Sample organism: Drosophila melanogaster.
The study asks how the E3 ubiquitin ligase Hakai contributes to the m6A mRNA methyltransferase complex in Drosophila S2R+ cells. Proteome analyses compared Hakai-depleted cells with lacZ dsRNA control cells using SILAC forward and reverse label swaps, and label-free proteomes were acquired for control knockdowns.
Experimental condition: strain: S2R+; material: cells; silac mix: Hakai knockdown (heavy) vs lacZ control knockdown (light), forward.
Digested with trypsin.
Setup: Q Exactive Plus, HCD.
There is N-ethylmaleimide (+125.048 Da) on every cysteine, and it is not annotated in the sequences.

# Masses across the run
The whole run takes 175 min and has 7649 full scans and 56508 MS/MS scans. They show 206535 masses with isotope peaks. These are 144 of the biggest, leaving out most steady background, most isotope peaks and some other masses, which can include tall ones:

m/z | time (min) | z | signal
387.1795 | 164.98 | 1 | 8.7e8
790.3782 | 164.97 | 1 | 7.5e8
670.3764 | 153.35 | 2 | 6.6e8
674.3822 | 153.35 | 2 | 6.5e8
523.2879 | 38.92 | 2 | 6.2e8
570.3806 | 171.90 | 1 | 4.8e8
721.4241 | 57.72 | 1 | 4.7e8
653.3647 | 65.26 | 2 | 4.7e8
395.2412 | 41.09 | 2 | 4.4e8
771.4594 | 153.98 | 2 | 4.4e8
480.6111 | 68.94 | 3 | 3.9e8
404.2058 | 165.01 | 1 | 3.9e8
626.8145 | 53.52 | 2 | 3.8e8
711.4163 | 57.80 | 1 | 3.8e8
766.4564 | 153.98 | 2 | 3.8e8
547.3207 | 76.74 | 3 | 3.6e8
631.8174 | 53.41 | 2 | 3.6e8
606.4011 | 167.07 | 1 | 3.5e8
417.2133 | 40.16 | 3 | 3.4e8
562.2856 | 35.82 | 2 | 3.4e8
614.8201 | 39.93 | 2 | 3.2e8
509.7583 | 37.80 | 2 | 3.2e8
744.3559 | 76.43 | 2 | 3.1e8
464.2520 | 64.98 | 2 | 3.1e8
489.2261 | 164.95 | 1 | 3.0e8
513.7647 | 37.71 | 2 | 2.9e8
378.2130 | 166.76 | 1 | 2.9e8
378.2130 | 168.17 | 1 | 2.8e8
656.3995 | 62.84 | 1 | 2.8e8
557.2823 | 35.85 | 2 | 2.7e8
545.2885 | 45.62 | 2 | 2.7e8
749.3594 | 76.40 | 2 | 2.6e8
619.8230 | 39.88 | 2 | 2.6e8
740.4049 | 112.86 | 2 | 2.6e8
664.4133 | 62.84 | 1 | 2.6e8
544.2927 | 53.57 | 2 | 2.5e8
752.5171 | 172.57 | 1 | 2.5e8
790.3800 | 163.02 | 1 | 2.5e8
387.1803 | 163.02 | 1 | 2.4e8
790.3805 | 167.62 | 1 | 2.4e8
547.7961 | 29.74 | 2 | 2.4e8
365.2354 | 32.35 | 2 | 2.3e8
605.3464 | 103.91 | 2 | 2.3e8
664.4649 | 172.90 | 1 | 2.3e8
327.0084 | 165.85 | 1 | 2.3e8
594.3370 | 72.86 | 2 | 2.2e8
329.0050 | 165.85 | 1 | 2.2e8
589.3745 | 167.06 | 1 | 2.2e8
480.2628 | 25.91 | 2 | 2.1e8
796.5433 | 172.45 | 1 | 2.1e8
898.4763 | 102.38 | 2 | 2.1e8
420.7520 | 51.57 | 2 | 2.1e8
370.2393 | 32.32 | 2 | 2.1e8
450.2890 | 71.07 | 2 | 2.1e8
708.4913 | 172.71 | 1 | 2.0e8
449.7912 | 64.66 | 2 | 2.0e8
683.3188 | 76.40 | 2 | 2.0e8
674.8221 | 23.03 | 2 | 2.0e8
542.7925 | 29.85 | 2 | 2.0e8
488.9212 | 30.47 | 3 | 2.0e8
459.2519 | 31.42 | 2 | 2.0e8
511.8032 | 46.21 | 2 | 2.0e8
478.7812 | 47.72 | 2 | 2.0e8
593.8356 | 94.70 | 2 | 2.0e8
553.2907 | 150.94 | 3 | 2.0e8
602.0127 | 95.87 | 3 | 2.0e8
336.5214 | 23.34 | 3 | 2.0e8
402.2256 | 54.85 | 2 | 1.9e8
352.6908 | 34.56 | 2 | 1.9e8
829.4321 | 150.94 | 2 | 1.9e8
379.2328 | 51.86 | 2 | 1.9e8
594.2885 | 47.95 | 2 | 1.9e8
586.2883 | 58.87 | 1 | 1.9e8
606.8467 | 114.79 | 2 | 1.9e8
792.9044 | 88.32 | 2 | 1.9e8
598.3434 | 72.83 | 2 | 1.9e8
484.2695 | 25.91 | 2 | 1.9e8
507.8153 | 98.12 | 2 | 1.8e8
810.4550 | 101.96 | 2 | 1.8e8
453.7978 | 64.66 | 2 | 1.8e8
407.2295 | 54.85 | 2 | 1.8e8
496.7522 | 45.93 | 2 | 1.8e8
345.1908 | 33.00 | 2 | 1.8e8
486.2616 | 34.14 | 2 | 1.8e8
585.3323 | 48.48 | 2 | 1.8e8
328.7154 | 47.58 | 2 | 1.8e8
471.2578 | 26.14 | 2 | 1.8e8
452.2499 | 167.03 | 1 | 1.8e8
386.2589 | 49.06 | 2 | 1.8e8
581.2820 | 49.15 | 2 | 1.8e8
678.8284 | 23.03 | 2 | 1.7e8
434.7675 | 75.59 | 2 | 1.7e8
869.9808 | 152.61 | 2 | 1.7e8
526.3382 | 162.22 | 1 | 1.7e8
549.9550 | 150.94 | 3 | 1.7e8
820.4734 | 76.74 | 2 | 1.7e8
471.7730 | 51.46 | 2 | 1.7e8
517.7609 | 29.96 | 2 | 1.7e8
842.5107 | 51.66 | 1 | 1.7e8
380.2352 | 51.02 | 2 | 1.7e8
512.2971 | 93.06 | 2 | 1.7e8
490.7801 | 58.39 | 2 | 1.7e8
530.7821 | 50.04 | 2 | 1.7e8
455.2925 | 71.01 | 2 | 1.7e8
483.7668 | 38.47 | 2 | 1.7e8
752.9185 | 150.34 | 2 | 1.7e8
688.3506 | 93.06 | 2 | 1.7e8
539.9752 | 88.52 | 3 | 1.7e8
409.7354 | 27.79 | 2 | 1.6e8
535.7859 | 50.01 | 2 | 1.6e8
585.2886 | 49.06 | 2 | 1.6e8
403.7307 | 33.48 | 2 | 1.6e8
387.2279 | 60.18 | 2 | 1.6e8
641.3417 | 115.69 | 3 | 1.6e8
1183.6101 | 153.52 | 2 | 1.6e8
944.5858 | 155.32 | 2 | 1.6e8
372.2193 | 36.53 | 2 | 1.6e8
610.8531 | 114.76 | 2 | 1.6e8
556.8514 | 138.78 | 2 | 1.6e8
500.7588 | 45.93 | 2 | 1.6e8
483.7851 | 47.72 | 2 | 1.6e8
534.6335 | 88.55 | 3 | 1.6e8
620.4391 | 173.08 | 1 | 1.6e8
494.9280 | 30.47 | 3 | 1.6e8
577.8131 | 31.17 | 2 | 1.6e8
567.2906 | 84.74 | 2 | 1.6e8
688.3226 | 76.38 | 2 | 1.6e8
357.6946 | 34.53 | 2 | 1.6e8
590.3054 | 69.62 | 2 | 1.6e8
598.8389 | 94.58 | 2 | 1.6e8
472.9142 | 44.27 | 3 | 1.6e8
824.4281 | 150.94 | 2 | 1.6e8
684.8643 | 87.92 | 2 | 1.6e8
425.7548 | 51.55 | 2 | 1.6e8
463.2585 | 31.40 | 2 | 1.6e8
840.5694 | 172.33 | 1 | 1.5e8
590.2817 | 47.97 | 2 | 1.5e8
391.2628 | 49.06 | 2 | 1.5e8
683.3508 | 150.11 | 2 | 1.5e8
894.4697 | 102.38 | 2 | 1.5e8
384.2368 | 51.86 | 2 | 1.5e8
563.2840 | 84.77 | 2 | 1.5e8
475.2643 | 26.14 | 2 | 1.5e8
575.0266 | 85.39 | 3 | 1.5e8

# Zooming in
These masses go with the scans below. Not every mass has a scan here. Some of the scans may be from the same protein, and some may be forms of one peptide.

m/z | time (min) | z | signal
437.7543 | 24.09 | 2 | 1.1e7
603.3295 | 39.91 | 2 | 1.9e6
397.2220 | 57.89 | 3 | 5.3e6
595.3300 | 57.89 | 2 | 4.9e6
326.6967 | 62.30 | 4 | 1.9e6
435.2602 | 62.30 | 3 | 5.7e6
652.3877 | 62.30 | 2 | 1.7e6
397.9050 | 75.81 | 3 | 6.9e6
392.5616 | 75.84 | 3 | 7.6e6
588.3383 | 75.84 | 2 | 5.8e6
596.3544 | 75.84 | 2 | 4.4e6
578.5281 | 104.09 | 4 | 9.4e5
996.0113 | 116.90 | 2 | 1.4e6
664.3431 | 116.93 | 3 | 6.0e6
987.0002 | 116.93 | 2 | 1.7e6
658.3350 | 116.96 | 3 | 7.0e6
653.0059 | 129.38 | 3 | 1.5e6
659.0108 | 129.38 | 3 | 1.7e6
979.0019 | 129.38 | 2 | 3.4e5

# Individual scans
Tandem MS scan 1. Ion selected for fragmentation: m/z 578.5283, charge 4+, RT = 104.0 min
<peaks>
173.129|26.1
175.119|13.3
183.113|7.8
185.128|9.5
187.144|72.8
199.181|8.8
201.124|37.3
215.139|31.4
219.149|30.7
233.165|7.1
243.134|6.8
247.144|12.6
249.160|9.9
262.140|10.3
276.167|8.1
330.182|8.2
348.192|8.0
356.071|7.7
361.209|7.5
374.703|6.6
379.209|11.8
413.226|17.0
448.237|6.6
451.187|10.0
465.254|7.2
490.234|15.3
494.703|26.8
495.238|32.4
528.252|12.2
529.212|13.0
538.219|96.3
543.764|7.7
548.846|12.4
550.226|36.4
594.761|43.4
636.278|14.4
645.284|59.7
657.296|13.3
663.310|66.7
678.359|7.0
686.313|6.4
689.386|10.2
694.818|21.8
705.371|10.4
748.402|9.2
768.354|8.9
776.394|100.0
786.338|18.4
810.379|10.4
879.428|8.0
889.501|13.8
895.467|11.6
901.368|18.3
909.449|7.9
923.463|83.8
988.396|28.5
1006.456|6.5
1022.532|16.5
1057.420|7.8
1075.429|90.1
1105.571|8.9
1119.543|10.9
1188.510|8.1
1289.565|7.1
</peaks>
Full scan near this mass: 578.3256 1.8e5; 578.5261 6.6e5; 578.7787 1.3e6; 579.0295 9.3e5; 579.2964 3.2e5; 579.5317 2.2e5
Putative peptide: YRDDILFVTISSDEEDHTR
Confidence: firm
Ion assignments: 173.13 (VT-28 internal), 175.12 (y1), 183.11 (VT-18 internal), 187.14 (TI-28 internal), 201.12 (VT internal), 215.14 (TI internal), 219.15 (FV-28 internal), 247.14 (FV internal), 276.17 (y2), 330.18 (FVT-18 internal), 348.19 (FVT internal), 413.23 (y3), 451.19 (y7^2), 494.70 (y8^2), 528.25 (y4), 529.21 (y9-18^2), 538.22 (y9^2), 550.23 (b4), 594.76 (y10^2), 636.28 (y11-18^2), 645.28 (y11^2), 657.30 (y5), 663.31 (b5), 694.82 (y12^2), 748.40 (a6), 768.35 (y13^2), 776.39 (b6), 786.34 (y6), 895.47 (a7), 901.37 (y7), 923.46 (b7), 988.40 (y8), 1022.53 (b8), 1057.42 (y9-18), 1075.43 (y9), 1105.57 (b9-18), 1188.51 (y10), 1289.57 (y11)

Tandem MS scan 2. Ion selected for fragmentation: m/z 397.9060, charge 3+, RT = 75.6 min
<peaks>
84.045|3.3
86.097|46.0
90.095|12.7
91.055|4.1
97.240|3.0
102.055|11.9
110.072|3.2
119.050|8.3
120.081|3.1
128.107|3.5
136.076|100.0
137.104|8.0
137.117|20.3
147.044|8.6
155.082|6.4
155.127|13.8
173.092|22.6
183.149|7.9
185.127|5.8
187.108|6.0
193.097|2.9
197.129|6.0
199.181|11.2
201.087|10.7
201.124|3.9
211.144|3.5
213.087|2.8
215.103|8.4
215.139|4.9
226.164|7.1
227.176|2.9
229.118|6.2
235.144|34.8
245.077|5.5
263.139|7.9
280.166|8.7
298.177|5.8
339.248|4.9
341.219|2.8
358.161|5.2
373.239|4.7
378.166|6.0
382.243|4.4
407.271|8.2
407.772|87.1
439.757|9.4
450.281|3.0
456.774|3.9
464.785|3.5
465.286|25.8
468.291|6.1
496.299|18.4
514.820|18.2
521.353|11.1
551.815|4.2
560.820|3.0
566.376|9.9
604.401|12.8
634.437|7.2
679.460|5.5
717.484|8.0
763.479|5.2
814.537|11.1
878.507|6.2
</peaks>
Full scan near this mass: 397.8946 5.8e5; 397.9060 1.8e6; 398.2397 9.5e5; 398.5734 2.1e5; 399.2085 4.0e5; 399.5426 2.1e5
Putative peptide: YVDPLK(+8)EIAK(+8)
Confidence: firm
Ion assignments: 84.05 (imm(E-18)), 86.10 (imm(L/I)), 102.06 (imm(E)), 136.08 (imm(Y)), 137.12 (y1-18), 155.13 (y1), 183.15 (PL-28 internal), 185.13 (IA internal), 187.11 (VD-28 internal), 211.14 (PL internal), 213.09 (DP internal), 215.10 (VD internal), 226.16 (y2), 235.14 (a2), 263.14 (b2), 339.25 (y3), 378.17 (b3), 407.77 (y7^2), 450.28 (y4-18), 456.77 (y8-17^2), 465.29 (y8^2), 468.29 (y4), 514.82 (y9^2), 604.40 (y5), 717.48 (y6), 814.54 (y7)

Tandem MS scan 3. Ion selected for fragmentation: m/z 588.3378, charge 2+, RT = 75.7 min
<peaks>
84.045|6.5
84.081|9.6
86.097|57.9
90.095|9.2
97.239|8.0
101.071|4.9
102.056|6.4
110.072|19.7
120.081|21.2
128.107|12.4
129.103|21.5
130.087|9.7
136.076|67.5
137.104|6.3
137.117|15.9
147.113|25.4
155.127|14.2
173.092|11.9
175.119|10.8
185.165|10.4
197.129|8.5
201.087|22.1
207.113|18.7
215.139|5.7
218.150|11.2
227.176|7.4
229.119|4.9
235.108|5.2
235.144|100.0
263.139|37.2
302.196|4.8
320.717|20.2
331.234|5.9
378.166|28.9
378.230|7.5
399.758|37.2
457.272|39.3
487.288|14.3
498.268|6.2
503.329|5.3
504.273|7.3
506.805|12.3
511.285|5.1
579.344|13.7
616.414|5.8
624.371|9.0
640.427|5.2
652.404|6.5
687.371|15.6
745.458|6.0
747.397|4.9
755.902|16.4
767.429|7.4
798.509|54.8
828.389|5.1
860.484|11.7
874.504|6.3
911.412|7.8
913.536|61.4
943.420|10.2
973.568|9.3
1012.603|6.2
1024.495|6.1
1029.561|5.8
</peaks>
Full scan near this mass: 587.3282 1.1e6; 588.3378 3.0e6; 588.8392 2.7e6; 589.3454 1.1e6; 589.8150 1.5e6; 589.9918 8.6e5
Relative to scan 2, the neutral mass is about 16.04 Da lighter. Shared peaks include that scan's b2 and b3. Moved by the same mass, divided by the ion's charge: scan 2's y7 to 798.51, y7^2 to 399.76, y8^2 to 457.27, y9^2 to 506.81.
Putative peptide: YVDPLKEIAK
Confidence: firm
Ion assignments: 84.05 (imm(E-18)), 84.08 (imm(K-17)), 86.10 (imm(L/I)), 102.06 (imm(E)), 129.10 (y1-18), 130.09 (y1-17), 136.08 (imm(Y)), 147.11 (y1), 218.15 (y2), 235.14 (a2), 263.14 (b2), 331.23 (y3), 378.17 (b3), 399.76 (y7^2), 457.27 (y8^2), 506.81 (y9^2), 652.40 (PLKEIA internal), 798.51 (y7), 913.54 (y8), 1012.60 (y9), 1029.56 (b9)

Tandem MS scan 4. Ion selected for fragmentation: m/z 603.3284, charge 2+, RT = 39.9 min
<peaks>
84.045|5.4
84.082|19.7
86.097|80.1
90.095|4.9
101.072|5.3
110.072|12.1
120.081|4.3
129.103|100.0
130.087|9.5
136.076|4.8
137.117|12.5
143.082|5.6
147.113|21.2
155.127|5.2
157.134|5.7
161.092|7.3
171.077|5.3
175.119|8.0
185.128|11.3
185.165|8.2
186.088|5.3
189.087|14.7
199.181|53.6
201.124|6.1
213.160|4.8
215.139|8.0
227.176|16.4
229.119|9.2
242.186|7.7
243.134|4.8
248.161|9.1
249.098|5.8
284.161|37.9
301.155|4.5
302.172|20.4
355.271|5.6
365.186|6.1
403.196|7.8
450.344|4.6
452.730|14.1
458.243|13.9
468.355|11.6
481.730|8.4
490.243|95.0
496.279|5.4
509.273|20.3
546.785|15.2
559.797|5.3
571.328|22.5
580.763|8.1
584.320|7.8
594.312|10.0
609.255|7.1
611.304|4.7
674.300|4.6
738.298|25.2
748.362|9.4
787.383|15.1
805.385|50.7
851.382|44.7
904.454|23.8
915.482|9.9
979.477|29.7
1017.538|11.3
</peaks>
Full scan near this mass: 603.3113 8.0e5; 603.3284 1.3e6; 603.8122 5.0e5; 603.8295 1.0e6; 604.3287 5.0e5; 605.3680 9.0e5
Putative peptide: LIKLEEDM(ox)AK
Confidence: firm
Ion assignments: 84.05 (imm(E-18)), 84.08 (imm(K-17)), 86.10 (imm(L/I)), 129.10 (y1-18), 130.09 (y1-17), 147.11 (y1), 199.18 (a2), 201.12 (y2-17), 215.14 (LE-28 internal), 227.18 (b2), 242.19 (IK internal), 243.13 (LE internal), 355.27 (b3), 365.19 (y3), 450.34 (b4-18), 458.24 (y8-64^2), 468.36 (b4), 481.73 (y8-17^2), 490.24 (y8^2), 546.79 (y9^2), 571.33 (precursor-64^2), 609.26 (y5), 674.30 (y6-64), 738.30 (y6), 787.38 (y7-64), 851.38 (y7), 915.48 (y8-64), 979.48 (y8)
Another precursor seems to contribute: STLVGHDTFTK, 2+, precursor 603.31. Ions: 189.09 (b2), 248.16 (y2), 302.17 (b3), 496.28 (y4), 611.30 (y5), 748.36 (y6), 805.39 (y7), 904.45 (y8), 1017.54 (y9)

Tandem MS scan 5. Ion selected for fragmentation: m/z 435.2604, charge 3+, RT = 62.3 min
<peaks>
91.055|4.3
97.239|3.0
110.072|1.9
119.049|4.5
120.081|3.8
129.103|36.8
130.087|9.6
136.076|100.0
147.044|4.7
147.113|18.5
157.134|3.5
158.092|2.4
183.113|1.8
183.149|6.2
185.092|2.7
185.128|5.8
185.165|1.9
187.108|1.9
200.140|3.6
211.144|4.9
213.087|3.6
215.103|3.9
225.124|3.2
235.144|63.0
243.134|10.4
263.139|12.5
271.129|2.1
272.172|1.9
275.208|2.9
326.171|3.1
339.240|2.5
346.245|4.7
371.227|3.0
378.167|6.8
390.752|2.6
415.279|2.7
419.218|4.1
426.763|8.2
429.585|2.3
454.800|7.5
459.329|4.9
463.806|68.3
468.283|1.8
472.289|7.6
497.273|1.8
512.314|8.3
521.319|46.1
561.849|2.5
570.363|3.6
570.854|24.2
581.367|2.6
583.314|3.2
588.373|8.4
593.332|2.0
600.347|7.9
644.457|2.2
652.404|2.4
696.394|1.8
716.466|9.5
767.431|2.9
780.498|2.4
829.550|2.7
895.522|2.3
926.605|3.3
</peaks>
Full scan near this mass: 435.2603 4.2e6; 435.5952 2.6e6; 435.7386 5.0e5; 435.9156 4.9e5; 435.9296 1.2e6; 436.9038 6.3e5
Against scan 3, the neutral mass is about 128.10 Da heavier. Shared peaks include scan 3's b2, b3 and y1. Shifted by that mass, divided by the ion's charge: that scan's y2 to 346.25 (y3 here), y3 to 459.33 (y4 here), y7 to 926.61 (y8 here), y7^2 to 463.81 (y8^2 here), y8^2 to 521.32 (y9^2 here).
Putative peptide: YVDPLKEIAKK
Confidence: firm
Ion assignments: 129.10 (y1-18), 130.09 (y1-17), 136.08 (imm(Y)), 147.11 (y1), 157.13 (IA-28 internal), 183.15 (PL-28 internal), 185.09 (DP-28 internal), 185.13 (IA internal), 187.11 (VD-28 internal), 200.14 (AK internal), 211.14 (PL internal), 213.09 (DP internal), 215.10 (VD internal), 225.12 (EI-18 internal), 235.14 (a2), 243.13 (EI internal), 263.14 (b2), 275.21 (y2), 326.17 (DPL internal), 339.24 (PLK internal), 346.25 (y3), 371.23 (LKE internal), 378.17 (b3), 415.28 (y7^2), 429.59 (precursor-17^3), 454.80 (y8-18^2), 459.33 (y4), 463.81 (y8^2), 468.28 (PLKE internal), 512.31 (y9-18^2), 521.32 (y9^2), 561.85 (y10-18^2), 570.36 (y5-18), 570.85 (y10^2), 581.37 (PLKEI internal), 588.37 (y5), 652.40 (PLKEIA internal), 716.47 (y6), 829.55 (y7), 926.61 (y8)

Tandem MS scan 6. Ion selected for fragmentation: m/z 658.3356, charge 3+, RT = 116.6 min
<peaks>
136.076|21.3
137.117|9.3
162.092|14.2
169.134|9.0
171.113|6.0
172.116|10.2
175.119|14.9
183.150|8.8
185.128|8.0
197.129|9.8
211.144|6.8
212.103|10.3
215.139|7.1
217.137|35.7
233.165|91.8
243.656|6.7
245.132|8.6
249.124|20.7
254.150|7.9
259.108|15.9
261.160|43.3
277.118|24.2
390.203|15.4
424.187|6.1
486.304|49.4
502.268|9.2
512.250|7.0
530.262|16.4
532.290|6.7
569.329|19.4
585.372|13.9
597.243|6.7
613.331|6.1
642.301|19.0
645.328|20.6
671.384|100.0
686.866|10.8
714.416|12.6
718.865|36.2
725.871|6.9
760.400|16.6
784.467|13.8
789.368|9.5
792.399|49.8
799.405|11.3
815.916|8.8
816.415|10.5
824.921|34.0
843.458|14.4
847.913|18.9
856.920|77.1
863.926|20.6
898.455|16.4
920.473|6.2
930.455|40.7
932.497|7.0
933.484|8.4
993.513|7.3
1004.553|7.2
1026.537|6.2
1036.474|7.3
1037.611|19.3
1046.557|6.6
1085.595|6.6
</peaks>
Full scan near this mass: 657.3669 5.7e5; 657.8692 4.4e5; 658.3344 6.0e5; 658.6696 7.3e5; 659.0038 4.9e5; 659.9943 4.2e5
Putative peptide: IFEFFGM(ox)NKEEVPTIR
Confidence: firm
Ion assignments: 169.13 (VP-28 internal), 175.12 (y1), 197.13 (VP internal), 215.14 (TI internal), 233.17 (a2), 243.66 (y4^2), 249.12 (FE-28 internal), 259.11 (FE-18 internal), 261.16 (b2), 277.12 (FE internal), 390.20 (b3), 424.19 (FEF internal), 486.30 (y4), 585.37 (y5), 613.33 (y11-64^2), 645.33 (y11^2), 686.87 (y12-64^2), 714.42 (y6), 718.87 (y12^2), 760.40 (y13-64^2), 792.40 (y13^2), 824.92 (y14-64^2), 843.46 (y7), 847.91 (y14-18^2), 856.92 (y14^2), 898.46 (y15-64^2), 930.46 (y15^2), 1085.60 (y9)

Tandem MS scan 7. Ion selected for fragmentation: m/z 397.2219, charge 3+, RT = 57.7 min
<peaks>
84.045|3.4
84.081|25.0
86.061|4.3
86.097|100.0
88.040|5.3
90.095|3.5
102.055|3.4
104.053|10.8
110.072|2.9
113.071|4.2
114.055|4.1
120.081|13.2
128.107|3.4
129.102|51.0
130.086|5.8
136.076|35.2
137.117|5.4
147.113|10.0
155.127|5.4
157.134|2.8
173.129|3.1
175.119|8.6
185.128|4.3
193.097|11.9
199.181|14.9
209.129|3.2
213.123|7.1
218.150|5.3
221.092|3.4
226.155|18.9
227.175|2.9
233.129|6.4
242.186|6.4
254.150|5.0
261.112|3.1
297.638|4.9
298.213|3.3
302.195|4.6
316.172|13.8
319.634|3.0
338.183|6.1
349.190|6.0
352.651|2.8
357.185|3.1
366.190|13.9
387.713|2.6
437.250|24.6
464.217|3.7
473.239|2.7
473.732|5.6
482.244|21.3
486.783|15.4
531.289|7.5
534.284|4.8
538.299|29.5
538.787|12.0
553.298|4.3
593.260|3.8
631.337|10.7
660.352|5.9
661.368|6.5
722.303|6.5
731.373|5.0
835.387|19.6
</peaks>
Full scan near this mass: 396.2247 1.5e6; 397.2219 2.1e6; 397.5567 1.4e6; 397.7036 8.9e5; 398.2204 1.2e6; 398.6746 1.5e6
Against scan 4, the neutral mass is about 16.00 Da lighter. Recurring here: that scan's b2 and y1. Moved by the same mass, divided by the ion's charge: that scan's y3 to 349.19, y5 to 593.26, y6 to 722.30, y7 to 835.39, y8^2 to 482.24.
Putative peptide: LIKLEEDMAK
Confidence: firm
Ion assignments: 84.05 (imm(E-18)), 84.08 (imm(K-17)), 86.10 (imm(L/I)), 88.04 (imm(D)), 102.06 (imm(E)), 104.05 (imm(M)), 129.10 (y1-18), 130.09 (y1-17), 147.11 (y1), 199.18 (a2), 218.15 (y2), 227.18 (b2), 349.19 (y3), 352.65 (y6-18^2), 464.22 (y4), 473.24 (y8-18^2), 473.73 (y8-17^2), 482.24 (y8^2), 538.79 (y9^2), 593.26 (y5), 722.30 (y6), 835.39 (y7)

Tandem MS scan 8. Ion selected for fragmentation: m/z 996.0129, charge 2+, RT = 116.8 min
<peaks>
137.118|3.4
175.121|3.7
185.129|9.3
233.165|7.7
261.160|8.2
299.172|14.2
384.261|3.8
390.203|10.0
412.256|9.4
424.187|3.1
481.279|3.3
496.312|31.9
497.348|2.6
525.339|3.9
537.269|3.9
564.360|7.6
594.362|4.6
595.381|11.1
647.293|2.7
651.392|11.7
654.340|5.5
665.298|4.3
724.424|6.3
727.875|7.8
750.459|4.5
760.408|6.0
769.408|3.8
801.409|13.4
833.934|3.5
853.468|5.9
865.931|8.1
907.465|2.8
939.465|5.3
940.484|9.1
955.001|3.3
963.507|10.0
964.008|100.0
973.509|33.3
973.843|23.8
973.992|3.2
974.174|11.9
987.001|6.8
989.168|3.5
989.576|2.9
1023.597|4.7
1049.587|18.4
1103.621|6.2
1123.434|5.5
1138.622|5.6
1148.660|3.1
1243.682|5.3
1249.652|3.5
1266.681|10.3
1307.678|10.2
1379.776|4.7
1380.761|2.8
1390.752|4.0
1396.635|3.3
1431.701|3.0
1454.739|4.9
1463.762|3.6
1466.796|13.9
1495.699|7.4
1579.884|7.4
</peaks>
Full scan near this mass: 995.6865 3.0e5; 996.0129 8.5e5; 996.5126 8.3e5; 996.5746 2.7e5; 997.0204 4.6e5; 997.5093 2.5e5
Against scan 6, the neutral mass is about 18.03 Da heavier. Recurring here: that scan's b2 and b3. Moved by the same mass, divided by the ion's charge: scan 6's y9 to 1103.62, y11^2 to 654.34, y12^2 to 727.88, y13^2 to 801.41, y14^2 to 865.93.
Putative peptide: IFEFFGM(ox)NK(+8)EEVPTIR(+10)
Confidence: firm
Ion assignments: 185.13 (y1), 233.17 (a2), 261.16 (b2), 390.20 (b3), 424.19 (FEF internal), 496.31 (y4), 537.27 (b4), 595.38 (y5), 654.34 (y11^2), 724.42 (y6), 727.88 (y12^2), 769.41 (y13-64^2), 801.41 (y13^2), 833.93 (y14-64^2), 853.47 (y7), 865.93 (y14^2), 907.47 (y15-64^2), 939.47 (y15^2), 964.01 (precursor-64^2), 987.00 (precursor-18^2), 989.58 (y8), 1103.62 (y9), 1243.68 (y11-64), 1307.68 (y11), 1390.75 (y12-64), 1396.64 (b11), 1431.70 (b12-64), 1454.74 (y12), 1495.70 (b12)

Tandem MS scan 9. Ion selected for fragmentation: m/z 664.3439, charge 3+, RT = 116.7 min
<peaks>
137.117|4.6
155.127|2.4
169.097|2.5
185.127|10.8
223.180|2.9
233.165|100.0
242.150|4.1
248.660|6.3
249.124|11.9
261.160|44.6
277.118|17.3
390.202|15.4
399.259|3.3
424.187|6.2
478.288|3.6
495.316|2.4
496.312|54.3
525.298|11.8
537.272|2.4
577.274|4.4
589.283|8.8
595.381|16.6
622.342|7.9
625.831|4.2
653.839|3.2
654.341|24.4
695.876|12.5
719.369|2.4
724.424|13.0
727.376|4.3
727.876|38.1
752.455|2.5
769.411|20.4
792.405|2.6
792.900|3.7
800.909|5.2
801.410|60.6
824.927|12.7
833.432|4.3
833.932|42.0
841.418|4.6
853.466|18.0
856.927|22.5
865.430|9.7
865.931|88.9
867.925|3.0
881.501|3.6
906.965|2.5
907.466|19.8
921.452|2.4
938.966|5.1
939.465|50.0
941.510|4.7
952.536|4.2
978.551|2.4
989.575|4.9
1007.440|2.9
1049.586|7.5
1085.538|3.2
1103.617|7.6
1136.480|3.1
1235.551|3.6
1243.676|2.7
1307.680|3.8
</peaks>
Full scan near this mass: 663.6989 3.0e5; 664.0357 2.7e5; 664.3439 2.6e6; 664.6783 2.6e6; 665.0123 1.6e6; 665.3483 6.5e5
The same neutral mass as scan 8, at another charge and at about the same time. The peaks in common include scan 8's y8, y9, y11, y11^2, y12^2, y13^2, y14^2 and y15^2.
Putative peptide: IFEFFGM(ox)NK(+8)EEVPTIR(+10)
Confidence: firm
Ion assignments: 185.13 (y1), 233.17 (a2), 248.66 (y4^2), 249.12 (FE-28 internal), 261.16 (b2), 277.12 (FE internal), 390.20 (b3), 399.26 (y3), 424.19 (FEF internal), 496.31 (y4), 537.27 (b4), 595.38 (y5), 622.34 (y11-64^2), 625.83 (y10^2), 654.34 (y11^2), 695.88 (y12-64^2), 719.37 (y12-17^2), 724.42 (y6), 727.88 (y12^2), 769.41 (y13-64^2), 792.41 (y13-18^2), 792.90 (y13-17^2), 801.41 (y13^2), 833.93 (y14-64^2), 853.47 (y7), 856.93 (y14-18^2), 865.93 (y14^2), 907.47 (y15-64^2), 939.47 (y15^2), 989.58 (y8), 1103.62 (y9), 1243.68 (y11-64), 1307.68 (y11)

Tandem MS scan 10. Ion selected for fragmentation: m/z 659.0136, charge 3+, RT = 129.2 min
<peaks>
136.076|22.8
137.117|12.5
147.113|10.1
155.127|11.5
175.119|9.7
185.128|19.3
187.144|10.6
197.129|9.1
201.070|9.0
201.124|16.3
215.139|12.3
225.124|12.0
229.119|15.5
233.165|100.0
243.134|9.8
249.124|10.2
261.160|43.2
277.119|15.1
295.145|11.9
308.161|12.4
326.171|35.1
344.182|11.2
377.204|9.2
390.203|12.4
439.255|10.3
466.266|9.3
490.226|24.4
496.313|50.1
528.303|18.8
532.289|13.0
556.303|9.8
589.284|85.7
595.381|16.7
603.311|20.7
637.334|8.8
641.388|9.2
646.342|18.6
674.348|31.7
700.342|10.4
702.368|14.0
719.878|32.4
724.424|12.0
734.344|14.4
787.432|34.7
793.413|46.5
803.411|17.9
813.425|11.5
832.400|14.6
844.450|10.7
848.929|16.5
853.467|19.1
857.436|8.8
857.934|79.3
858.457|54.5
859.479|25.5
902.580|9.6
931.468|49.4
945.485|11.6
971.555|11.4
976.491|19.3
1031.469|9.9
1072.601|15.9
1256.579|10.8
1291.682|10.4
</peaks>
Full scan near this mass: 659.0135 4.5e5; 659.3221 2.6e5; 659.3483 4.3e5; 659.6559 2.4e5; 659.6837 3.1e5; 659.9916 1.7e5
Against scan 9, the neutral mass is about 15.99 Da lighter. The peaks in common include that scan's b2, b3, y1, y4, y5, y6 and y7. Moved by the same mass, divided by the ion's charge: that scan's y11 to 1291.68, y11^2 to 646.34, y12^2 to 719.88, y13^2 to 793.41, y14^2 to 857.93.
Putative peptide: IFEFFGMNK(+8)EEVPTIR(+10)
Confidence: firm
Ion assignments: 185.13 (y1), 187.14 (TI-28 internal), 197.13 (VP internal), 201.12 (EV-28 internal), 215.14 (TI internal), 229.12 (EV internal), 233.17 (a2), 249.12 (FE-28 internal), 261.16 (b2), 277.12 (FE internal), 295.15 (FF internal), 308.16 (EVP-18 internal), 326.17 (EVP internal), 390.20 (b3), 496.31 (y4), 595.38 (y5), 637.33 (y11-18^2), 646.34 (y11^2), 719.88 (y12^2), 724.42 (y6), 793.41 (y13^2), 848.93 (y14-18^2), 853.47 (y7), 857.93 (y14^2), 931.47 (y15^2), 1291.68 (y11)

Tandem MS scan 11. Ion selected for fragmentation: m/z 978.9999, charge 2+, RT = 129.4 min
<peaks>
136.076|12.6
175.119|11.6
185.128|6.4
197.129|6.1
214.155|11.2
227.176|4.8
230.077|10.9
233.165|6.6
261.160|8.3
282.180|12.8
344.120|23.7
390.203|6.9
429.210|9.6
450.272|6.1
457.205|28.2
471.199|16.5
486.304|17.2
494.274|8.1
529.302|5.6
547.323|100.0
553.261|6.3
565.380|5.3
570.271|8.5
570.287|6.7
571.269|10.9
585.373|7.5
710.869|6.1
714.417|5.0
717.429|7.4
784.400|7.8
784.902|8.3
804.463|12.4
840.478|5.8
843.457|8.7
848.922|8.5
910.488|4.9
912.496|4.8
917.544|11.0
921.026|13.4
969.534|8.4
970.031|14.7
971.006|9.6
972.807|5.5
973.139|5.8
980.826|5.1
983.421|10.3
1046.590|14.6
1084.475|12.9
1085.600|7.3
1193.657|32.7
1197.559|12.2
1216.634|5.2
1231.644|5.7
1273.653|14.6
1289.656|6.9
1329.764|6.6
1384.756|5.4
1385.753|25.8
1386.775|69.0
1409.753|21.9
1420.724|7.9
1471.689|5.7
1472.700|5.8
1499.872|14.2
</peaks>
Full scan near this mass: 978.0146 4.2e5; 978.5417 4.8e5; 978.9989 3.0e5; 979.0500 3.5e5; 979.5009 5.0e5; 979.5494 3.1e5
Against scan 6, the neutral mass is about 16.00 Da lighter. Shared peaks include scan 6's b2, b3, y1, y4, y5, y6, y7 and y9. Shifted by that mass, divided by the ion's charge: scan 6's y12^2 to 710.87, y13^2 to 784.40, y14^2 to 848.92.
Putative peptide: IFEFFGMNKEEVPTIR
Confidence: firm
Ion assignments: 175.12 (y1), 233.17 (a2), 261.16 (b2), 390.20 (b3), 486.30 (y4), 585.37 (y5), 710.87 (y12^2), 714.42 (y6), 784.40 (y13^2), 784.90 (y13^2 isotope), 843.46 (y7), 848.92 (y14^2), 1085.60 (y9), 1216.63 (y10), 1273.65 (y11), 1420.72 (y12), 1471.69 (b12), 1472.70 (b12 isotope)

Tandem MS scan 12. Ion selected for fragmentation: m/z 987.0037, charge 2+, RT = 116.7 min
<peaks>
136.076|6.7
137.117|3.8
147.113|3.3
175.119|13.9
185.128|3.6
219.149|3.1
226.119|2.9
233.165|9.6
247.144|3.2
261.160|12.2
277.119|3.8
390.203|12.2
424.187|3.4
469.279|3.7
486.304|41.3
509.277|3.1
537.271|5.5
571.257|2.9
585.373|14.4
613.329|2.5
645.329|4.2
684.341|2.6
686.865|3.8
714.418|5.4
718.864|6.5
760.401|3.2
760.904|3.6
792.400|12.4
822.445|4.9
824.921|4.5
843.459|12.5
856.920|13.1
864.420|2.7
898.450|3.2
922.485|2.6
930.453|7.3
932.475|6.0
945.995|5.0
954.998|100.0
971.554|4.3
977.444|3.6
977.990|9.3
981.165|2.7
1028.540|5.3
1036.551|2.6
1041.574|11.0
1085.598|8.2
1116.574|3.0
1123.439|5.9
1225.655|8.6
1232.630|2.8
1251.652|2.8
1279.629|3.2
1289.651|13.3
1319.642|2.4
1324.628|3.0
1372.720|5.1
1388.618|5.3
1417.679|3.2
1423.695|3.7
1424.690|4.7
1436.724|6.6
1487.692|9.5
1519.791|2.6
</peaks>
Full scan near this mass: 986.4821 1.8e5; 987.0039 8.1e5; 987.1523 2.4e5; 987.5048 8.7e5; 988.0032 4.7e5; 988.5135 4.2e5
The same neutral mass as scan 6, in a different charge state and at about the same time. The peaks in common include scan 6's y6, y7, y9, y11^2, y12^2, y13^2, y14^2 and y15^2.
Putative peptide: IFEFFGM(ox)NKEEVPTIR
Confidence: good
Ion assignments: 175.12 (y1), 233.17 (a2), 261.16 (b2), 277.12 (FE internal), 390.20 (b3), 424.19 (FEF internal), 469.28 (y4-17), 486.30 (y4), 509.28 (a4), 537.27 (b4), 571.26 (FEFF internal), 585.37 (y5), 613.33 (y11-64^2), 645.33 (y11^2), 684.34 (b5), 686.87 (y12-64^2), 714.42 (y6), 718.86 (y12^2), 760.40 (y13-64^2), 760.90 (y13-64^2 isotope), 792.40 (y13^2), 824.92 (y14-64^2), 843.46 (y7), 856.92 (y14^2), 898.45 (y15-64^2), 930.45 (y15^2), 955.00 (precursor-64^2), 971.55 (y8), 977.99 (precursor-18^2), 1085.60 (y9), 1225.66 (y11-64), 1232.63 (y10), 1289.65 (y11), 1324.63 (b11-64), 1372.72 (y12-64), 1388.62 (b11), 1423.70 (b12-64), 1424.69 (b12-64 isotope), 1436.72 (y12), 1487.69 (b12), 1519.79 (y13-64)

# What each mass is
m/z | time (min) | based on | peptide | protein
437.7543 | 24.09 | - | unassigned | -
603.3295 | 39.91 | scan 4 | LIKLEEDM(ox)AK | Pdi
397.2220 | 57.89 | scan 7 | LIKLEEDMAK | Pdi
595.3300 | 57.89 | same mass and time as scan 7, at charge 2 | LIKLEEDMAK | Pdi
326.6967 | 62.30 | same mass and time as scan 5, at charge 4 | YVDPLKEIAKK | Pdi
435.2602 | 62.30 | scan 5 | YVDPLKEIAKK | Pdi
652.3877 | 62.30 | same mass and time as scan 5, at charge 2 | YVDPLKEIAKK | Pdi
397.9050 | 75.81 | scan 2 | YVDPLK(+8)EIAK(+8) | Pdi
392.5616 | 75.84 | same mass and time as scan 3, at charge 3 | YVDPLKEIAK | Pdi
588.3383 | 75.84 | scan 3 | YVDPLKEIAK | Pdi
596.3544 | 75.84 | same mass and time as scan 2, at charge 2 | YVDPLK(+8)EIAK(+8) | Pdi
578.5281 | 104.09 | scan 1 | YRDDILFVTISSDEEDHTR | Pdi
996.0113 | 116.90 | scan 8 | IFEFFGM(ox)NK(+8)EEVPTIR(+10) | Pdi
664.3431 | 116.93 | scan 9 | IFEFFGM(ox)NK(+8)EEVPTIR(+10) | Pdi
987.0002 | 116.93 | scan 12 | IFEFFGM(ox)NKEEVPTIR | Pdi
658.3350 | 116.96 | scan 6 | IFEFFGM(ox)NKEEVPTIR | Pdi
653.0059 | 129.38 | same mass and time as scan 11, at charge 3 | IFEFFGMNKEEVPTIR | Pdi
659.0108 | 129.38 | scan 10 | IFEFFGMNK(+8)EEVPTIR(+10) | Pdi
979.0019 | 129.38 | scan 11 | IFEFFGMNKEEVPTIR | Pdi

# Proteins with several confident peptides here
- Scans 1, 2, 3, 4, 5, 6, 7, 8, 9, 10, 11 and 12: 5 peptides of Protein disulfide-isomerase (Pdi, P54399). These scans cover residues 271-326 of its 496 residues.